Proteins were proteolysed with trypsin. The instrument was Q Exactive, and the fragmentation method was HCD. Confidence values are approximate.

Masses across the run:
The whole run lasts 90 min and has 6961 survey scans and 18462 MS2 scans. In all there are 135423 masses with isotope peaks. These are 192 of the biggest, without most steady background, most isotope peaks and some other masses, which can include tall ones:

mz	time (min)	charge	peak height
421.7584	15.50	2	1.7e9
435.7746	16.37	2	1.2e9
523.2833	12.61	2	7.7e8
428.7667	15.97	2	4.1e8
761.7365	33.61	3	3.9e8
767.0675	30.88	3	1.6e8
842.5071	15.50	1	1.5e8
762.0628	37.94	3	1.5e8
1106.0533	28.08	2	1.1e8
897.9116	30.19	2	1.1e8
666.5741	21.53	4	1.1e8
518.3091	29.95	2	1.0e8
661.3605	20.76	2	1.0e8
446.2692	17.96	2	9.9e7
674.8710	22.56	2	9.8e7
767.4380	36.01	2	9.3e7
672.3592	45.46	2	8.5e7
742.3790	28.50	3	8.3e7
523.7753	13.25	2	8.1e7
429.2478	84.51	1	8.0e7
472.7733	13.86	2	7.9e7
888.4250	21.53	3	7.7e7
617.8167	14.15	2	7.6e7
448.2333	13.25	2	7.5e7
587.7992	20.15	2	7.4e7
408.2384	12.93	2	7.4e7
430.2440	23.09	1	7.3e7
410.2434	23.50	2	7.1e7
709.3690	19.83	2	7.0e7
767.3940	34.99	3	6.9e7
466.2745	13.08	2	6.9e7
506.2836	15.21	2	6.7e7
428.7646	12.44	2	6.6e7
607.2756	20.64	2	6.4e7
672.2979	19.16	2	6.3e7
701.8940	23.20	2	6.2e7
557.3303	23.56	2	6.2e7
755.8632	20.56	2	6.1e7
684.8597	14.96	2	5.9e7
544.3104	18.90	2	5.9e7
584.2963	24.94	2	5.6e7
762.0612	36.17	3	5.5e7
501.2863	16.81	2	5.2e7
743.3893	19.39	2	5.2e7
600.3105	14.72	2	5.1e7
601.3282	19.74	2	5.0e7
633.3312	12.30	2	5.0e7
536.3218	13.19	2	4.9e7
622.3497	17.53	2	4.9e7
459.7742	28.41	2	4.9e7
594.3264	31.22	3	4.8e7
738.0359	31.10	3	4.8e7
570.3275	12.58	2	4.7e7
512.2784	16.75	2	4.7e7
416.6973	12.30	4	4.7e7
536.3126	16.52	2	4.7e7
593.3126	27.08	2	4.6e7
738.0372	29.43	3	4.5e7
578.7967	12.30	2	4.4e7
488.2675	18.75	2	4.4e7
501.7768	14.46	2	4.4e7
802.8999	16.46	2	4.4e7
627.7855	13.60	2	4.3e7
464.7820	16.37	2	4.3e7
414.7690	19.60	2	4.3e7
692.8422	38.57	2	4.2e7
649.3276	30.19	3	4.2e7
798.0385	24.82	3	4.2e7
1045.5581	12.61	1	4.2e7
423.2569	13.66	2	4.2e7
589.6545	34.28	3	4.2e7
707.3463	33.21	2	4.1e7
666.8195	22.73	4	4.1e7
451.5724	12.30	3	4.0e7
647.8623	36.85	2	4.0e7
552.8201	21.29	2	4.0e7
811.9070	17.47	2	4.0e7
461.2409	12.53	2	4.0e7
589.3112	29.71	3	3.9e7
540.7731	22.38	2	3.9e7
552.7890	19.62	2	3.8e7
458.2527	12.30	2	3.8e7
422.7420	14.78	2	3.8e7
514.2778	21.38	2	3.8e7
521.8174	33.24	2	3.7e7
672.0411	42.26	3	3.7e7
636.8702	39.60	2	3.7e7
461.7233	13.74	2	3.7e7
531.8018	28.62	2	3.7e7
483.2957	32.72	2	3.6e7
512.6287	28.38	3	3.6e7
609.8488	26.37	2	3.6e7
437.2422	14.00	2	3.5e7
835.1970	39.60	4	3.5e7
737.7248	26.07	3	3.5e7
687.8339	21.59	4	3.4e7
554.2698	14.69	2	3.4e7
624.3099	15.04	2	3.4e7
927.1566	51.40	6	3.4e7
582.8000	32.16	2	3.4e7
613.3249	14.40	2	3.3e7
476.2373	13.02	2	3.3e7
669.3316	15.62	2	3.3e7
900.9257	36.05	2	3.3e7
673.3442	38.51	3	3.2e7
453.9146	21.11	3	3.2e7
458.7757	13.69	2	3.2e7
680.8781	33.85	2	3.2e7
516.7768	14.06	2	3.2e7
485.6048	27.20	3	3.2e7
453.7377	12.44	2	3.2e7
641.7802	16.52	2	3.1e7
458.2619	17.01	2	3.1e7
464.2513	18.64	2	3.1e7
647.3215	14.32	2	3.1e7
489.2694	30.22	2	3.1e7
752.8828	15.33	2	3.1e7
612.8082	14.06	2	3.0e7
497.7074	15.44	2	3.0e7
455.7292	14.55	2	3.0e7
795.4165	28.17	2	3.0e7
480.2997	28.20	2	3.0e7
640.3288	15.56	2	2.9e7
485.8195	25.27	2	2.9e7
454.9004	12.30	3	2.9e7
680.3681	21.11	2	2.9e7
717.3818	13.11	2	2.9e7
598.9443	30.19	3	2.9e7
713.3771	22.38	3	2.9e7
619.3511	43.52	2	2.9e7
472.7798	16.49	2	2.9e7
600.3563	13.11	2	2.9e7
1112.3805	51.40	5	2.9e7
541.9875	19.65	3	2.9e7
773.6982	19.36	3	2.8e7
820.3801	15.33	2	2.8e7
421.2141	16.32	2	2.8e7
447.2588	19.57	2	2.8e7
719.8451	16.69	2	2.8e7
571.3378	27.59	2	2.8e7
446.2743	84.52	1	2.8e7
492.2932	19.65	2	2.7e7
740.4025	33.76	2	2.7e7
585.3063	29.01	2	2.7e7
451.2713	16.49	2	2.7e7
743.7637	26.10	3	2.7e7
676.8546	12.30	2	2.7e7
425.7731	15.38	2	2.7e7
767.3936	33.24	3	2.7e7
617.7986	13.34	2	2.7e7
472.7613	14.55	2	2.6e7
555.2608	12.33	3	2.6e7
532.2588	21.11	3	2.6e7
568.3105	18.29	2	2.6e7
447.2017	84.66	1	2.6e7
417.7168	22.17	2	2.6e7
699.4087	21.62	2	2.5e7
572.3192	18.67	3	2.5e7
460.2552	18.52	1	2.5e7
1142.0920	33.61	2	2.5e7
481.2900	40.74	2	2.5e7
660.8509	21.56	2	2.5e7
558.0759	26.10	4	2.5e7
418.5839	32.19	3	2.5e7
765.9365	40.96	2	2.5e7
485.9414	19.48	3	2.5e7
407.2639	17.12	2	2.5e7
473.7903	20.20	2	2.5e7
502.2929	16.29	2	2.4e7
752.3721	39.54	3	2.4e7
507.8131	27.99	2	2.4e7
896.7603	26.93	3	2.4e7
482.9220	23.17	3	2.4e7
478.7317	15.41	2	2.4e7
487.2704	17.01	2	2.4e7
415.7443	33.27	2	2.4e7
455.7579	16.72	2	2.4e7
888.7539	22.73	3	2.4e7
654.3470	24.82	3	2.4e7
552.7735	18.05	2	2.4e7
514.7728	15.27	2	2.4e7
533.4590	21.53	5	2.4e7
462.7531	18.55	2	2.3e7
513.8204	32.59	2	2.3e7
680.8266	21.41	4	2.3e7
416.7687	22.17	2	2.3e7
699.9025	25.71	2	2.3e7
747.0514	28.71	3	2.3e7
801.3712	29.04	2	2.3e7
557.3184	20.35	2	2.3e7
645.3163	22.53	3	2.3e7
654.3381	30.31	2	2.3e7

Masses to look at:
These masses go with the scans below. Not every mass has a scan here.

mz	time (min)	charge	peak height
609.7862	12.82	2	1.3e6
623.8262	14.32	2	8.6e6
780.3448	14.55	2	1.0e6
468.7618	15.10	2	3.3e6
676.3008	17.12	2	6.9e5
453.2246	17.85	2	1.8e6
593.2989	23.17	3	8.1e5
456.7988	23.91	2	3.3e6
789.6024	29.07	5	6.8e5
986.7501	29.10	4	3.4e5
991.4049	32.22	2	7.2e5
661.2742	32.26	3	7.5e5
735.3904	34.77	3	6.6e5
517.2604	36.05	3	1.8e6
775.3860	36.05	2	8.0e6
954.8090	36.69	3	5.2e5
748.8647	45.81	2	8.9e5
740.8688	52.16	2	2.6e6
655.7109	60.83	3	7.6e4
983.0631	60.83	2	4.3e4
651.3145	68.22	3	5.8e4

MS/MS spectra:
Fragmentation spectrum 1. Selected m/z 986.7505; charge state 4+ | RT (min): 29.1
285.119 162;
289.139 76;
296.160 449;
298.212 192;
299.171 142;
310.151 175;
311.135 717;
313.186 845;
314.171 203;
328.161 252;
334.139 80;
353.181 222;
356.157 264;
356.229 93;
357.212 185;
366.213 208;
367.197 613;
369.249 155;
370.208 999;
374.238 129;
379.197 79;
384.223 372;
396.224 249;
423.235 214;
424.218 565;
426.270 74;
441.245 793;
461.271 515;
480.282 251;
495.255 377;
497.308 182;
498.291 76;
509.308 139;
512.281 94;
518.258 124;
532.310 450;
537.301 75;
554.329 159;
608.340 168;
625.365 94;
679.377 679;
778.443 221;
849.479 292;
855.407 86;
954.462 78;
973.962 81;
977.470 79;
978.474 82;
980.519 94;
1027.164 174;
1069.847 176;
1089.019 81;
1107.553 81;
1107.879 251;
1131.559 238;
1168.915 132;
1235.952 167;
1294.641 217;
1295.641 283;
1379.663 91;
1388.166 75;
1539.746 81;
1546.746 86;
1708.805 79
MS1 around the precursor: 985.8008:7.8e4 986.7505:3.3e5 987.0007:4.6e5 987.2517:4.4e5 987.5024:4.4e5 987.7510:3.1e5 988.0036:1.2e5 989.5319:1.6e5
Best candidate: LQQALALEFGVQQDKVTGAHTYGGHGEQMAVFASQVK
Match confidence: probable
Marked peaks: 374.238 (y3); 461.271 (y4); 532.310 (y5); 679.377 (y6); 778.443 (y7); 849.479 (y8); 980.519 (y9); 1294.641 (y12); 1708.805 (y16); 973.962 (y18²⁺); 977.470 (y28³⁺); 370.208 (b3); 441.245 (b4); 554.329 (b5); 625.365 (b6); 356.229 (y3-H2O); 357.212 (y3-NH3); 353.181 (b3-NH3); 423.235 (b4-H2O); 424.218 (b4-NH3); 537.301 (b5-NH3); 608.340 (b6-NH3); 1539.746 (b29-NH3²⁺); 296.160 (internal ALE-H2O); 298.212 (internal LAL); 310.151 (internal AHT); 313.186 (internal QAL); 314.171 (internal ALE); 328.161 (internal QQA); 334.139 (internal EFG); 369.249 (internal ALAL); 384.223 (internal QALA); 1295.641 (y12 13C)

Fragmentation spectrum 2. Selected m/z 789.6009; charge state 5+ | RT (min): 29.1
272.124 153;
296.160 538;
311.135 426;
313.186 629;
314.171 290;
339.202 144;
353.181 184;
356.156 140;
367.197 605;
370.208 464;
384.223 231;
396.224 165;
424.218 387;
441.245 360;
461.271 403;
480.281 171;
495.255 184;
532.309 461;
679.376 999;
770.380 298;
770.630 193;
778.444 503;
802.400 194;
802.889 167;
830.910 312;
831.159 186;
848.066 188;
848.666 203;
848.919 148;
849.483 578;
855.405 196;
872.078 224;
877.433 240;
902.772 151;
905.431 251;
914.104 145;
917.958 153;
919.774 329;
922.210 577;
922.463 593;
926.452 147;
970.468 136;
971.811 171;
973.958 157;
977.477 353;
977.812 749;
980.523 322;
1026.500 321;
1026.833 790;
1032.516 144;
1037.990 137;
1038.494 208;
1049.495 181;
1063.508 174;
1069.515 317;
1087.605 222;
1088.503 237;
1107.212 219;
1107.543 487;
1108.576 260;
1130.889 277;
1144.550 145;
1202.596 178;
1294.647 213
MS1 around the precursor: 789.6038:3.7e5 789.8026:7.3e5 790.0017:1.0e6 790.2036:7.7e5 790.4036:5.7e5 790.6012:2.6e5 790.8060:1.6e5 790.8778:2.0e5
Same neutral mass as scan 1, in a different charge state and at about the same time. The peaks in common include that scan's y5, y6, y7, y8, y9, y12, y18²⁺ and y28³⁺.
Best candidate: LQQALALEFGVQQDKVTGAHTYGGHGEQMAVFASQVK
Match confidence: secure
Marked peaks: 461.271 (y4); 532.309 (y5); 679.376 (y6); 778.444 (y7); 849.483 (y8); 980.523 (y9); 1108.576 (y10); 1294.647 (y12); 905.431 (y17²⁺); 973.958 (y18²⁺); 1037.990 (y20²⁺); 977.477 (y28³⁺); 1026.500 (y29³⁺); 1069.515 (y30³⁺); 1107.212 (y31³⁺); 1130.889 (y32³⁺); 370.208 (b3); 441.245 (b4); 353.181 (b3-NH3); 424.218 (b4-NH3); 296.160 (internal ALE-H2O); 313.186 (internal QAL); 314.171 (internal ALE); 384.223 (internal QALA); 977.812 (y28³⁺ 13C); 1026.833 (y29³⁺ 13C); 1038.494 (y20²⁺ 13C); 1107.543 (y31³⁺ 13C)

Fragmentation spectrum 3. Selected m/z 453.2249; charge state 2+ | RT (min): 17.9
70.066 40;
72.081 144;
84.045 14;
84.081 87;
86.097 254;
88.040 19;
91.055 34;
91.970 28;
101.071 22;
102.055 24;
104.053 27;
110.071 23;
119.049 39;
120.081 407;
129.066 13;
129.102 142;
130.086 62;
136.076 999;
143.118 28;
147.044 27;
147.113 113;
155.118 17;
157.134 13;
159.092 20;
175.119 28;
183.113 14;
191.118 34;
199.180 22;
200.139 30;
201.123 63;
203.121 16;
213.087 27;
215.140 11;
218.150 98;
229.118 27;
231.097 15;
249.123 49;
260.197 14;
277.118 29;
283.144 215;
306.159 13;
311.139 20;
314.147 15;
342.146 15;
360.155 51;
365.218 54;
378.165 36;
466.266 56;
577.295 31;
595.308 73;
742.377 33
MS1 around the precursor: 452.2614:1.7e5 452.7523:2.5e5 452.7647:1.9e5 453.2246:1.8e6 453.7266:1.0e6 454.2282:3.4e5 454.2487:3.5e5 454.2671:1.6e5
Best candidate: YFETFAK
Match confidence: secure
Marked peaks: 147.113 (y1); 218.150 (y2); 365.218 (y3); 466.266 (y4); 595.308 (y5); 742.377 (y6); 311.139 (b2); 129.102 (y1-H2O); 130.086 (y1-NH3); 200.139 (y2-H2O); 201.123 (y2-NH3); 577.295 (y5-H2O); 283.144 (a2); 213.087 (internal ET-H2O); 231.097 (internal ET); 249.123 (internal TF); 277.118 (internal FE); 360.155 (internal FET-H2O); 378.165 (internal FET); 84.045 (E-H2O immonium); 84.081 (K-NH3 immonium); 102.055 (E immonium); 120.081 (F immonium); 136.076 (Y immonium)

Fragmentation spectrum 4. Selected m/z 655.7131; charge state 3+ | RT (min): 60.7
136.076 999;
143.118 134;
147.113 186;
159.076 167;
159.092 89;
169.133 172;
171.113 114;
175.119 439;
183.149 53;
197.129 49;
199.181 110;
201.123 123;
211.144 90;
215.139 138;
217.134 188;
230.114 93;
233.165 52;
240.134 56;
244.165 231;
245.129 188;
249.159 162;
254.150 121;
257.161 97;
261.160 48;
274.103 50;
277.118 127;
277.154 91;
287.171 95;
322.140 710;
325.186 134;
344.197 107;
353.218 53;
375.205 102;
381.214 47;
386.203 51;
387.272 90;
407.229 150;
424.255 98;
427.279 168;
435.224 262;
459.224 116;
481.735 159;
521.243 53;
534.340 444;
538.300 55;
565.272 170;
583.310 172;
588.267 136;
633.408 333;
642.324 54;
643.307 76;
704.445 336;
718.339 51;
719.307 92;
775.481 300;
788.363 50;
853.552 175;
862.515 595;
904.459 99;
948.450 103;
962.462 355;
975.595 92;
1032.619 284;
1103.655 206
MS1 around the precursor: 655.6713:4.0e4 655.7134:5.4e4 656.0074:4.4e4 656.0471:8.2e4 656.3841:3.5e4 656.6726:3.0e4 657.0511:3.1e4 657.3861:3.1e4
Best candidate: SAYIIGSGLAGLSAAVFLVR
Match confidence: secure
Marked peaks: 175.119 (y1); 387.272 (y3); 534.340 (y4); 633.408 (y5); 704.445 (y6); 775.481 (y7); 862.515 (y8); 975.595 (y9); 1032.619 (y10); 1103.655 (y11); 159.076 (b2); 322.140 (b3); 435.224 (b4); 257.161 (y2-NH3); 407.229 (a4); 143.118 (internal IG-CO); 171.113 (internal IG); 201.123 (internal LS); 230.114 (internal SAA); 233.165 (internal FL-CO); 249.159 (internal YI-CO); 261.160 (internal FL); 277.154 (internal YI); 136.076 (Y immonium)

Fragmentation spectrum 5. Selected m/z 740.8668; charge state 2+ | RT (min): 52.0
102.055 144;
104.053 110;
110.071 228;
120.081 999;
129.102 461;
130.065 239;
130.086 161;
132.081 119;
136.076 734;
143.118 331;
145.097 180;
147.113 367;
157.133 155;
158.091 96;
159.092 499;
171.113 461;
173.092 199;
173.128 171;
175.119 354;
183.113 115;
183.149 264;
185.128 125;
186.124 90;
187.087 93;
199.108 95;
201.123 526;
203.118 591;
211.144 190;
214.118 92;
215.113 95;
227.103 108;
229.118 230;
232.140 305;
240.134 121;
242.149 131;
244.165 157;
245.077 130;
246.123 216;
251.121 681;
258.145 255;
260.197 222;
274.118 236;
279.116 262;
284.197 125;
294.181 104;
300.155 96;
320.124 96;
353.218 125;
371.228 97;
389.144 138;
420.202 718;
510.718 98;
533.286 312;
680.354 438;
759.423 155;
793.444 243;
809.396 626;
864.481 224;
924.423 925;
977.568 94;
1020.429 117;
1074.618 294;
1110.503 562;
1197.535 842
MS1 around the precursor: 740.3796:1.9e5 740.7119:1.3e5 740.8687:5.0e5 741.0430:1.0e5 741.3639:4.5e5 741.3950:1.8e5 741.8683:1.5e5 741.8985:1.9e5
Best candidate: LGISWDEFIGMGR
Match confidence: secure
Marked peaks: 175.119 (y1); 232.140 (y2); 420.202 (y4); 533.286 (y5); 680.354 (y6); 809.396 (y7); 924.423 (y8); 1110.503 (y9); 1197.535 (y10); 171.113 (b2); 284.197 (b3); 371.228 (b4); 158.091 (y1-NH3); 215.113 (y2-NH3); 353.218 (b4-H2O); 143.118 (a2); 173.128 (internal IS-CO); 183.113 (internal IS-H2O); 201.123 (internal IS); 240.134 (internal GIS-H2O); 245.077 (internal DE); 246.123 (internal SW-CO); 258.145 (internal GIS); 274.118 (internal SW); 389.144 (internal SWD); 102.055 (E immonium); 104.053 (M immonium); 120.081 (F immonium); 159.092 (W immonium)

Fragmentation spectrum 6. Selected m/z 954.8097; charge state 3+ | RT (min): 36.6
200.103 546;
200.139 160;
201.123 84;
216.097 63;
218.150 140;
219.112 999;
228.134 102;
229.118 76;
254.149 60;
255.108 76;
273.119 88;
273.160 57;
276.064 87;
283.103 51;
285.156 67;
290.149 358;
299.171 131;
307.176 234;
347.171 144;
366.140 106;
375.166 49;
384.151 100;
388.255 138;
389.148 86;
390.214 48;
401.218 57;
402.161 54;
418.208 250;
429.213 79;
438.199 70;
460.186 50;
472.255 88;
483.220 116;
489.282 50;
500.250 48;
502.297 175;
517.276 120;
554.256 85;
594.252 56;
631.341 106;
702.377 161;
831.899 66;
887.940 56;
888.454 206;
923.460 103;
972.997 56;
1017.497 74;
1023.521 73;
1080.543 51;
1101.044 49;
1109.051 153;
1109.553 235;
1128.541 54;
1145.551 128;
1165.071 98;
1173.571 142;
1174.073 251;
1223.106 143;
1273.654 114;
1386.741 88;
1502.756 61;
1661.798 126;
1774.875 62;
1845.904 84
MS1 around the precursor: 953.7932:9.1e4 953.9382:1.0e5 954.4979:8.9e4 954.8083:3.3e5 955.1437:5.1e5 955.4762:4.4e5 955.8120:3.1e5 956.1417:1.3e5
Best candidate: AFAQVEGNTVALC[Carbamidomethyl]DIKQEWAENGLAK
Match confidence: secure
Marked peaks: 218.150 (y2); 388.255 (y4); 502.297 (y5); 631.341 (y6); 702.377 (y7); 888.454 (y8); 1145.551 (y10); 1273.654 (y11); 1386.741 (y12); 1661.798 (y14); 1774.875 (y15); 887.940 (y15²⁺); 972.997 (y17²⁺); 1023.521 (y18²⁺); 1080.543 (y19²⁺); 1109.051 (y20²⁺); 1173.571 (y21²⁺); 1223.106 (y22²⁺); 219.112 (b2); 290.149 (b3); 418.208 (b4); 517.276 (b5); 1017.497 (b10); 1845.904 (b17); 923.460 (b17²⁺); 200.139 (y2-H2O); 201.123 (y2-NH3); 500.250 (b5-NH3); 390.214 (a4); 489.282 (a5); 200.103 (internal AQ); 216.097 (internal NT); 228.134 (internal QV); 229.118 (internal VE); 255.108 (internal GNT-H2O); 273.119 (internal GNT); 276.064 (internal C[Carbamidomethyl]D); 285.156 (internal NGL); 299.171 (internal AQV); 347.171 (internal FAQ); 389.148 (internal LC[Carbamidomethyl]D); 402.161 (internal EGNT); 460.186 (internal ALC[Carbamidomethyl]D); 1109.553 (y20²⁺ 13C); 1174.073 (y21²⁺ 13C)

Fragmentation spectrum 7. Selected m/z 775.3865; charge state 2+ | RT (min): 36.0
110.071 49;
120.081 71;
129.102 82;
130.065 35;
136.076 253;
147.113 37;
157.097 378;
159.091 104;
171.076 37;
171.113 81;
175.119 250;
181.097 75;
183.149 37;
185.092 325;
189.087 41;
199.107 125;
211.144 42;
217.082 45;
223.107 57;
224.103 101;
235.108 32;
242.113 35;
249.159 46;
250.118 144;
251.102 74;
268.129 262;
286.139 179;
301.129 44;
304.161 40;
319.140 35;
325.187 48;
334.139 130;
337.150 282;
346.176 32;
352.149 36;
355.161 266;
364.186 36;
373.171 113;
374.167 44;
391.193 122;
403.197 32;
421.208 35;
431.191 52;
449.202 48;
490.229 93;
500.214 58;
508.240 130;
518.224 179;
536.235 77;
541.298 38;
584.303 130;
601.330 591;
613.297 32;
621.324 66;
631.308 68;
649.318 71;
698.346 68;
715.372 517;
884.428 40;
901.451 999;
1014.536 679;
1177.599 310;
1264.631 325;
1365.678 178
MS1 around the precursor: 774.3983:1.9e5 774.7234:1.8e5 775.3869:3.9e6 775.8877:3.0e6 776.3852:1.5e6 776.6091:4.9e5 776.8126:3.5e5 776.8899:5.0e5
Best candidate: SPTSYLWNPLSER
Match confidence: secure
Marked peaks: 175.119 (y1); 304.161 (y2); 391.193 (y3); 601.330 (y5); 715.372 (y6); 901.451 (y7); 1014.536 (y8); 1177.599 (y9); 1264.631 (y10); 1365.678 (y11); 185.092 (b2); 286.139 (b3); 373.171 (b4); 536.235 (b5); 649.318 (b6); 374.167 (y3-NH3); 584.303 (y5-NH3); 698.346 (y6-NH3); 884.428 (y7-NH3); 268.129 (b3-H2O); 355.161 (b4-H2O); 518.224 (b5-H2O); 631.308 (b6-H2O); 157.097 (a2); 508.240 (a5); 621.324 (a6); 171.076 (internal TS-H2O); 171.113 (internal PT-CO); 181.097 (internal PT-H2O); 183.149 (internal PL-CO); 189.087 (internal TS); 199.107 (internal PT); 211.144 (internal PL); 217.082 (internal SE); 223.107 (internal SY-CO); 251.102 (internal SY); 301.129 (internal WN); 325.187 (internal NPL); 334.139 (internal TSY-H2O); 346.176 (internal SYL-H2O); 352.149 (internal TSY); 364.186 (internal SYL); 449.202 (internal PTSY); 136.076 (Y immonium); 159.091 (W immonium)

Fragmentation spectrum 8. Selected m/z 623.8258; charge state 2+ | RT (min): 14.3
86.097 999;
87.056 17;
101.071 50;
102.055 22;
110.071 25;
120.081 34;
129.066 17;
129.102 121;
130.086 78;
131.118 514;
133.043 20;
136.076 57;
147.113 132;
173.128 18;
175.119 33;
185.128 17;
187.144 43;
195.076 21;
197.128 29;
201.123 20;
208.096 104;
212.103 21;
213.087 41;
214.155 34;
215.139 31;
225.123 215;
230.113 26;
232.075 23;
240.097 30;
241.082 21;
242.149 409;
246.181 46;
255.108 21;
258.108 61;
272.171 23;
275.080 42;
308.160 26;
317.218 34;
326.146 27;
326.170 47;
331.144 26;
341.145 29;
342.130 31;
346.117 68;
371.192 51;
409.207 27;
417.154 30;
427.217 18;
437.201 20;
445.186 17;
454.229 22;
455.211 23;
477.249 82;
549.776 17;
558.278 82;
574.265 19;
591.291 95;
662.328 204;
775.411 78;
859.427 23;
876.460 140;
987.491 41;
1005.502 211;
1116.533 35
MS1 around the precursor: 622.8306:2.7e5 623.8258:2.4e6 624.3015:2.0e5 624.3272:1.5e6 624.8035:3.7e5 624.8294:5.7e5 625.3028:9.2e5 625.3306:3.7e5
Best candidate: LQETLANC[Carbamidomethyl]AVK
Match confidence: secure
Marked peaks: 147.113 (y1); 246.181 (y2); 317.218 (y3); 477.249 (y4); 591.291 (y5); 662.328 (y6); 775.411 (y7); 876.460 (y8); 1005.502 (y9); 242.149 (b2); 371.192 (b3); 129.102 (y1-H2O); 130.086 (y1-NH3); 574.265 (y5-NH3); 859.427 (y8-NH3); 987.491 (y9-H2O); 1116.533 (y10-NH3); 558.278 (y10-H2O²⁺); 225.123 (b2-NH3); 454.229 (b4-H2O); 455.211 (b4-NH3); 214.155 (a2); 185.128 (internal LA); 187.144 (internal TL-CO); 197.128 (internal TL-H2O); 215.139 (internal TL); 230.113 (internal QE-CO); 232.075 (internal C[Carbamidomethyl]A); 240.097 (internal QE-H2O); 258.108 (internal QE); 275.080 (internal NC[Carbamidomethyl]); 331.144 (internal C[Carbamidomethyl]AV); 346.117 (internal ANC[Carbamidomethyl]); 417.154 (internal ANC[Carbamidomethyl]A); 445.186 (internal NC[Carbamidomethyl]AV); 86.097 (L/I immonium); 87.056 (N immonium); 101.071 (Q immonium); 102.055 (E immonium); 133.043 (C(cam) immonium)

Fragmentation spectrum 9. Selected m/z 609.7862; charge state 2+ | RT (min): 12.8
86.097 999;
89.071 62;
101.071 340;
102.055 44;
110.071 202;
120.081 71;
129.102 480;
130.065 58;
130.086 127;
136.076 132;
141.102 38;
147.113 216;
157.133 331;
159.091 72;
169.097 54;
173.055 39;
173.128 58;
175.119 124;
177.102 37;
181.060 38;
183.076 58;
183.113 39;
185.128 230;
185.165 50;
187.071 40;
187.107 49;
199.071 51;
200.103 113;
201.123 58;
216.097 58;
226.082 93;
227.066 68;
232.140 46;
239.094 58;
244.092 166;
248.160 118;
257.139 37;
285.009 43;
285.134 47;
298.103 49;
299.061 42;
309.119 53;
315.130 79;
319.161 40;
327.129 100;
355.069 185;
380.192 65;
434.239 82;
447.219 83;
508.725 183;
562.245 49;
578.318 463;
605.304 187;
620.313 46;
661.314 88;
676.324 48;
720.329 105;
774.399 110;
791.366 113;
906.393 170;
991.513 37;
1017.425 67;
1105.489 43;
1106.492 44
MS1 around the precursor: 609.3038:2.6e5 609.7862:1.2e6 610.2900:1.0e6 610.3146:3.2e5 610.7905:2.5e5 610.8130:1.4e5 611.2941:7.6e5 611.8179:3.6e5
Best candidate: IAQDADGNWTK
Match confidence: probable
Marked peaks: 147.113 (y1); 248.160 (y2); 434.239 (y3); 605.304 (y5); 720.329 (y6); 791.366 (y7); 906.393 (y8); 1105.489 (y10); 185.128 (b2); 129.102 (y1-H2O); 130.086 (y1-NH3); 1017.425 (y9-NH3); 508.725 (y9-H2O²⁺); 157.133 (a2); 173.055 (internal DG); 187.071 (internal DA); 200.103 (internal AQ); 216.097 (internal QD-CO); 244.092 (internal QD); 315.130 (internal AQD); 86.097 (L/I immonium); 101.071 (Q immonium); 159.091 (W immonium); 1106.492 (y10 13C)

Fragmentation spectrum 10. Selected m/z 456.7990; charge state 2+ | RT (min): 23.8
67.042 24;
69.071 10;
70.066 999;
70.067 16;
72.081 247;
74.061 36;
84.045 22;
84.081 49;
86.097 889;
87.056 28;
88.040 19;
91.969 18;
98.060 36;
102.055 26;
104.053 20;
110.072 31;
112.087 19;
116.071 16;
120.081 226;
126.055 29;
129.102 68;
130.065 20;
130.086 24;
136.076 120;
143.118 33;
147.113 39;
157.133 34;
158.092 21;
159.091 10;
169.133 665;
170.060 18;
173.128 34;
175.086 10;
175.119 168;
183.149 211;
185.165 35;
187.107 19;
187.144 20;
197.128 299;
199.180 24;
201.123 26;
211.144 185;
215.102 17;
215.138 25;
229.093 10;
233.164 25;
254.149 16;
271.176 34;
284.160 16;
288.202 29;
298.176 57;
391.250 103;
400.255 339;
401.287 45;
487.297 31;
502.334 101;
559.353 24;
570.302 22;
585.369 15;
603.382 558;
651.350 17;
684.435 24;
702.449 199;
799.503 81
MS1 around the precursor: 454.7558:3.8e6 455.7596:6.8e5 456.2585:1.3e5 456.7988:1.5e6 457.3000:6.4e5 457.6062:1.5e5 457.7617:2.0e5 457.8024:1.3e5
Best candidate: LPVTTLLR
Match confidence: secure
Marked peaks: 175.119 (y1); 288.202 (y2); 401.287 (y3); 502.334 (y4); 603.382 (y5); 702.449 (y6); 799.503 (y7); 400.255 (y7²⁺); 211.144 (b2); 158.092 (y1-NH3); 271.176 (y2-NH3); 585.369 (y5-H2O); 684.435 (y6-H2O); 391.250 (y7-H2O²⁺); 183.149 (a2); 169.133 (internal PV-CO); 173.128 (internal VT-CO); 187.144 (internal TL-CO); 197.128 (internal PV); 201.123 (internal VT); 215.138 (internal TL); 298.176 (internal PVT); 70.066 (P immonium); 72.081 (V immonium); 74.061 (T immonium); 86.097 (L/I immonium); 112.087 (R-NH3 immonium)

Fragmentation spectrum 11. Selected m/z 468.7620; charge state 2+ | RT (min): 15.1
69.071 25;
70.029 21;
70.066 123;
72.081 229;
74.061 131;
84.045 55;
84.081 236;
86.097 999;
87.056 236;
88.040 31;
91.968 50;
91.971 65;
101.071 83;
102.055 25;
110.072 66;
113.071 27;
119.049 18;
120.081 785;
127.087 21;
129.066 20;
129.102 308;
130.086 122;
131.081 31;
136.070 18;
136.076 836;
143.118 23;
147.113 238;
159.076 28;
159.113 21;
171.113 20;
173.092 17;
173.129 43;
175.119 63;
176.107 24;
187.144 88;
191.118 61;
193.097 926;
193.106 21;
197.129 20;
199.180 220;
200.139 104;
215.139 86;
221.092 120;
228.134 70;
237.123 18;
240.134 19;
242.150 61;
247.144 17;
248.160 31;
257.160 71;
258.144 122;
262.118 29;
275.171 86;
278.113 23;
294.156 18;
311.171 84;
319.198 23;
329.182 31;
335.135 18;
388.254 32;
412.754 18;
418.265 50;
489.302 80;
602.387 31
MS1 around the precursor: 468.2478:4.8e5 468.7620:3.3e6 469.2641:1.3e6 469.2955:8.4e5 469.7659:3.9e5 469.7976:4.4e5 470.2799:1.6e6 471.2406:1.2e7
Best candidate: GYNITIQK
Match confidence: probable
Marked peaks: 147.113 (y1); 275.171 (y2); 388.254 (y3); 489.302 (y4); 602.387 (y5); 221.092 (b2); 335.135 (b3); 129.102 (y1-H2O); 130.086 (y1-NH3); 257.160 (y2-H2O); 258.144 (y2-NH3); 193.097 (a2); 187.144 (internal IT-CO); 197.129 (internal IT-H2O); 200.139 (internal NI-CO); 215.139 (internal IT); 228.134 (internal NI); 242.150 (internal IQ); 278.113 (internal YN); 311.171 (internal NIT-H2O); 329.182 (internal NIT); 74.061 (T immonium); 84.045 (Q-NH3 immonium); 84.081 (K-NH3 immonium); 86.097 (L/I immonium); 87.056 (N immonium); 101.071 (Q immonium); 136.076 (Y immonium)

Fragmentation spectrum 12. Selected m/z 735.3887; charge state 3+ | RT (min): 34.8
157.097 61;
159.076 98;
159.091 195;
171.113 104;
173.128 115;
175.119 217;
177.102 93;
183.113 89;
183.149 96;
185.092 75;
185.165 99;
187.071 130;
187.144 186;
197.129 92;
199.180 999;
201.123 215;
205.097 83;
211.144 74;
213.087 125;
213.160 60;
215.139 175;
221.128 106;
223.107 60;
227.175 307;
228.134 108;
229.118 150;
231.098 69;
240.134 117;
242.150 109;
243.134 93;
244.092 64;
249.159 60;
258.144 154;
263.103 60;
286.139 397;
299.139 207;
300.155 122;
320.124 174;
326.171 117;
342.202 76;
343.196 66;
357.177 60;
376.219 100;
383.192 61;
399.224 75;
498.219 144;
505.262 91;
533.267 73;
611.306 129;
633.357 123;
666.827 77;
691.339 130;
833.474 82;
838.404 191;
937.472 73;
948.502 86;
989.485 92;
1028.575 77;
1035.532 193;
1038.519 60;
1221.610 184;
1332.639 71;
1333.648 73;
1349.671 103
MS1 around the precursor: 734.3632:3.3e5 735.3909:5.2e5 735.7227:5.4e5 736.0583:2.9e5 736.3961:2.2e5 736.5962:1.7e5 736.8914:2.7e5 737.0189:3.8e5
Best candidate: LLDGLETIQWSDSIKETQK
Match confidence: secure
Marked peaks: 376.219 (y3); 505.262 (y4); 633.357 (y5); 833.474 (y7); 948.502 (y8); 1035.532 (y9); 1221.610 (y10); 611.306 (y10²⁺); 1349.671 (y11); 989.485 (y17²⁺); 227.175 (b2); 342.202 (b3); 399.224 (b4); 258.144 (y2-NH3); 1332.639 (y11-NH3); 666.827 (y11-NH3²⁺); 838.404 (y14-NH3²⁺); 199.180 (a2); 286.139 (internal LDG); 300.155 (internal GLE); 343.196 (internal TIQ); 159.091 (W immonium); 1333.648 (y11-NH3 13C)

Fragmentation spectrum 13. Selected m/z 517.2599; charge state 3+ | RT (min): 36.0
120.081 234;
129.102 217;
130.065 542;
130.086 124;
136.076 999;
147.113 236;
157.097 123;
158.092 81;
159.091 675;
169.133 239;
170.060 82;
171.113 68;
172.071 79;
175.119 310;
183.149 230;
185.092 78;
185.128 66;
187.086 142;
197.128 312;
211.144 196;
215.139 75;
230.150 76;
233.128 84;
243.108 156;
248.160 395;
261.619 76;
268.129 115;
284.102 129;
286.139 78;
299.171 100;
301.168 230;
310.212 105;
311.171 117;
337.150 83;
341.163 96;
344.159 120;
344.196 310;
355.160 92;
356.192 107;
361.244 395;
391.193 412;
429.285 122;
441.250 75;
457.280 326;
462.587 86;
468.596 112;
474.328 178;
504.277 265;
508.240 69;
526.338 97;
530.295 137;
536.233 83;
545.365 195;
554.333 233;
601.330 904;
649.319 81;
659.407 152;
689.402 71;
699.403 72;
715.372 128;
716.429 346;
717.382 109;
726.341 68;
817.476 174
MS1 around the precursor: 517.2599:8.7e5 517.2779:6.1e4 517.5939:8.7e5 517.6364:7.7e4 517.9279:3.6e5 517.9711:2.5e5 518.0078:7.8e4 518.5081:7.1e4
The same neutral mass as scan 7, at another charge and at about the same time. The peaks in common include that scan's b2, b3, b5, b6, y1, y3, y5 and y6.
Best candidate: SPTSYLWNPLSER
Match confidence: secure
Marked peaks: 175.119 (y1); 391.193 (y3); 504.277 (y4); 601.330 (y5); 301.168 (y5²⁺); 715.372 (y6); 185.092 (b2); 286.139 (b3); 536.233 (b5); 649.319 (b6); 158.092 (y1-NH3); 268.129 (b3-H2O); 355.160 (b4-H2O); 157.097 (a2); 508.240 (a5); 136.076 (Y immonium); 159.091 (W immonium)

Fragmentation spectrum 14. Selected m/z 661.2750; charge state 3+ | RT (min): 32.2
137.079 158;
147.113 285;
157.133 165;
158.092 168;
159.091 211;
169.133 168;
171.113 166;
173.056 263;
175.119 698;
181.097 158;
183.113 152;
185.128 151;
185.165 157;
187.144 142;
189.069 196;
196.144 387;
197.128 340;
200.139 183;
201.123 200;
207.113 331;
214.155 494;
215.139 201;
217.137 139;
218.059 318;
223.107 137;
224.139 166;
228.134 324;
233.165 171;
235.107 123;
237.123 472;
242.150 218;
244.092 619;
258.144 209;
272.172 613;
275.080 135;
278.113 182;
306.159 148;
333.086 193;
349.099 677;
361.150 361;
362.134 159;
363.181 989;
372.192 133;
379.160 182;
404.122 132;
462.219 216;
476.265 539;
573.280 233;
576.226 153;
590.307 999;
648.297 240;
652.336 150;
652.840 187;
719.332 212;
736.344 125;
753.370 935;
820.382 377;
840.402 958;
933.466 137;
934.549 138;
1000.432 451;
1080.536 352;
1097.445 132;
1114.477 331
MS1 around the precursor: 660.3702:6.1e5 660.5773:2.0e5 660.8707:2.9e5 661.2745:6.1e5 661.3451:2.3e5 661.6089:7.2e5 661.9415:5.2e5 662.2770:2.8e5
Best candidate: GDAYC[Carbamidomethyl]GMLNC[Carbamidomethyl]SYNLGMR
Match confidence: secure
Marked peaks: 175.119 (y1); 306.159 (y2); 363.181 (y3); 476.265 (y4); 590.307 (y5); 753.370 (y6); 840.402 (y7); 1000.432 (y8); 1114.477 (y9); 173.056 (b2); 244.092 (b3); 158.092 (y1-NH3); 573.280 (y5-NH3); 736.344 (y6-NH3); 1097.445 (y9-NH3); 349.099 (internal C[Carbamidomethyl]GM)

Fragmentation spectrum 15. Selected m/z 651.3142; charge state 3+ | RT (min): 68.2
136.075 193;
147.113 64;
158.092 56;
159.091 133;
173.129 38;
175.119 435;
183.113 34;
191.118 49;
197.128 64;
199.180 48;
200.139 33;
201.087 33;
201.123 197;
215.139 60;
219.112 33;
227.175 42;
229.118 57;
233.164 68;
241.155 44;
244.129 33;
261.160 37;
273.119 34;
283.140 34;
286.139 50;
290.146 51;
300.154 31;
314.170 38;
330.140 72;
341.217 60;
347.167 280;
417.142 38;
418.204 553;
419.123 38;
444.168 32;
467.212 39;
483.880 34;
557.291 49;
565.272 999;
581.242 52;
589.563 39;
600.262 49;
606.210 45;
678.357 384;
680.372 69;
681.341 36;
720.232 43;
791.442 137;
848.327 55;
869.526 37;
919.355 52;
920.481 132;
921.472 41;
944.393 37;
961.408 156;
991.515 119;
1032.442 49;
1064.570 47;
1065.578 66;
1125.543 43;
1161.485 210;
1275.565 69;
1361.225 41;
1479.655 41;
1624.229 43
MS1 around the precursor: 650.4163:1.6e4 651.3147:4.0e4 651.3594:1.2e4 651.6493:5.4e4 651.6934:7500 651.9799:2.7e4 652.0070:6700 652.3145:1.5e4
Best candidate: DGMDWDKIAEILFAGDR
Match confidence: secure
Marked peaks: 175.119 (y1); 290.146 (y2); 347.167 (y3); 418.204 (y4); 565.272 (y5); 283.140 (y5²⁺); 678.357 (y6); 791.442 (y7); 920.481 (y8); 991.515 (y9); 419.123 (b4); 720.232 (b6); 848.327 (b7); 961.408 (b8); 1032.442 (b9); 1161.485 (b10); 581.242 (b10²⁺); 158.092 (y1-NH3); 273.119 (y2-NH3); 330.140 (y3-NH3); 191.118 (internal FA-CO); 199.180 (internal IL-CO); 201.087 (internal AE); 219.112 (internal FA); 227.175 (internal IL); 233.164 (internal LF-CO); 244.129 (internal DK); 261.160 (internal LF); 314.170 (internal IAE); 417.142 (internal DWD); 159.091 (W immonium)

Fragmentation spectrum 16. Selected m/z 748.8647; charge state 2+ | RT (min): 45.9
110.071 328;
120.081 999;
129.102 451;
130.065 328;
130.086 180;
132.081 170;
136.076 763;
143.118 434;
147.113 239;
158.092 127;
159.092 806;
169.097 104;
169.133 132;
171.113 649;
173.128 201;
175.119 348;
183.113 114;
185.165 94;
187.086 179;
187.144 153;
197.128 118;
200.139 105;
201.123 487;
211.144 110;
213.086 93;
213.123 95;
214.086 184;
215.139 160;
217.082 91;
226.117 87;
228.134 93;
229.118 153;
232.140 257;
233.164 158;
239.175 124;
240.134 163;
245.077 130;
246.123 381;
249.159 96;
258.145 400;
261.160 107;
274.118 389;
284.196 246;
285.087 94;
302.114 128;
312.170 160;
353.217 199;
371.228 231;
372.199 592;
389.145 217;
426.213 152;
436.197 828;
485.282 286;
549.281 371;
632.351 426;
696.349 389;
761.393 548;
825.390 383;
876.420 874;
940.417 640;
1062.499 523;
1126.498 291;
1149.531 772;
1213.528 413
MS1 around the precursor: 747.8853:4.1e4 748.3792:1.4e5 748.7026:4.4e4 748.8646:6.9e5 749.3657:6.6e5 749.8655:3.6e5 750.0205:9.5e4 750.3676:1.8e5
Against scan 5, this peptide measures about 16.00 Da heavier. The peaks in common include that scan's b2, b3, b4, y1 and y2. Shifted by that mass: scan 5's y4 to 436.197, y5 to 549.281, y6 to 696.349, y7 to 825.390, y8 to 940.417.
Best candidate: LGISWDEFIGM[Oxidation]GR
Match confidence: secure
Marked peaks: 175.119 (y1); 232.140 (y2); 436.197 (y4); 549.281 (y5); 696.349 (y6); 825.390 (y7); 940.417 (y8); 1126.498 (y9); 1213.528 (y10); 171.113 (b2); 284.196 (b3); 371.228 (b4); 158.092 (y1-NH3); 372.199 (y4-CH4SO); 485.282 (y5-CH4SO); 632.351 (y6-CH4SO); 761.393 (y7-CH4SO); 876.420 (y8-CH4SO); 1062.499 (y9-CH4SO); 1149.531 (y10-CH4SO); 353.217 (b4-H2O); 143.118 (a2); 240.134 (internal GIS-H2O); 258.145 (internal GIS); 389.145 (internal SWD); 120.081 (F immonium); 159.092 (W immonium)

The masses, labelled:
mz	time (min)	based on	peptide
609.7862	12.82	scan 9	IAQDADGNWTK
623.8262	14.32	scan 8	LQETLANC[Carbamidomethyl]AVK
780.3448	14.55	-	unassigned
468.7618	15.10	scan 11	GYNITIQK
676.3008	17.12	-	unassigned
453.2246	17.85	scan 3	YFETFAK
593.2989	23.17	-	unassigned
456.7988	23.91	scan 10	LPVTTLLR
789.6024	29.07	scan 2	LQQALALEFGVQQDKVTGAHTYGGHGEQMAVFASQVK
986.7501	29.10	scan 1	LQQALALEFGVQQDKVTGAHTYGGHGEQMAVFASQVK
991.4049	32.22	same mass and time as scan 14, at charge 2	GDAYC[Carbamidomethyl]GMLNC[Carbamidomethyl]SYNLGMR
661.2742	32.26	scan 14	GDAYC[Carbamidomethyl]GMLNC[Carbamidomethyl]SYNLGMR
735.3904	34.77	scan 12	LLDGLETIQWSDSIKETQK
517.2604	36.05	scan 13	SPTSYLWNPLSER
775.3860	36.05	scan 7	SPTSYLWNPLSER
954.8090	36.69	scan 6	AFAQVEGNTVALC[Carbamidomethyl]DIKQEWAENGLAK
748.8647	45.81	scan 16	LGISWDEFIGM[Oxidation]GR
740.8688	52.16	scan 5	LGISWDEFIGMGR
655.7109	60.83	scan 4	SAYIIGSGLAGLSAAVFLVR
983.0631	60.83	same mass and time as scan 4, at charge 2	SAYIIGSGLAGLSAAVFLVR
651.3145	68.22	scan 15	DGMDWDKIAEILFAGDR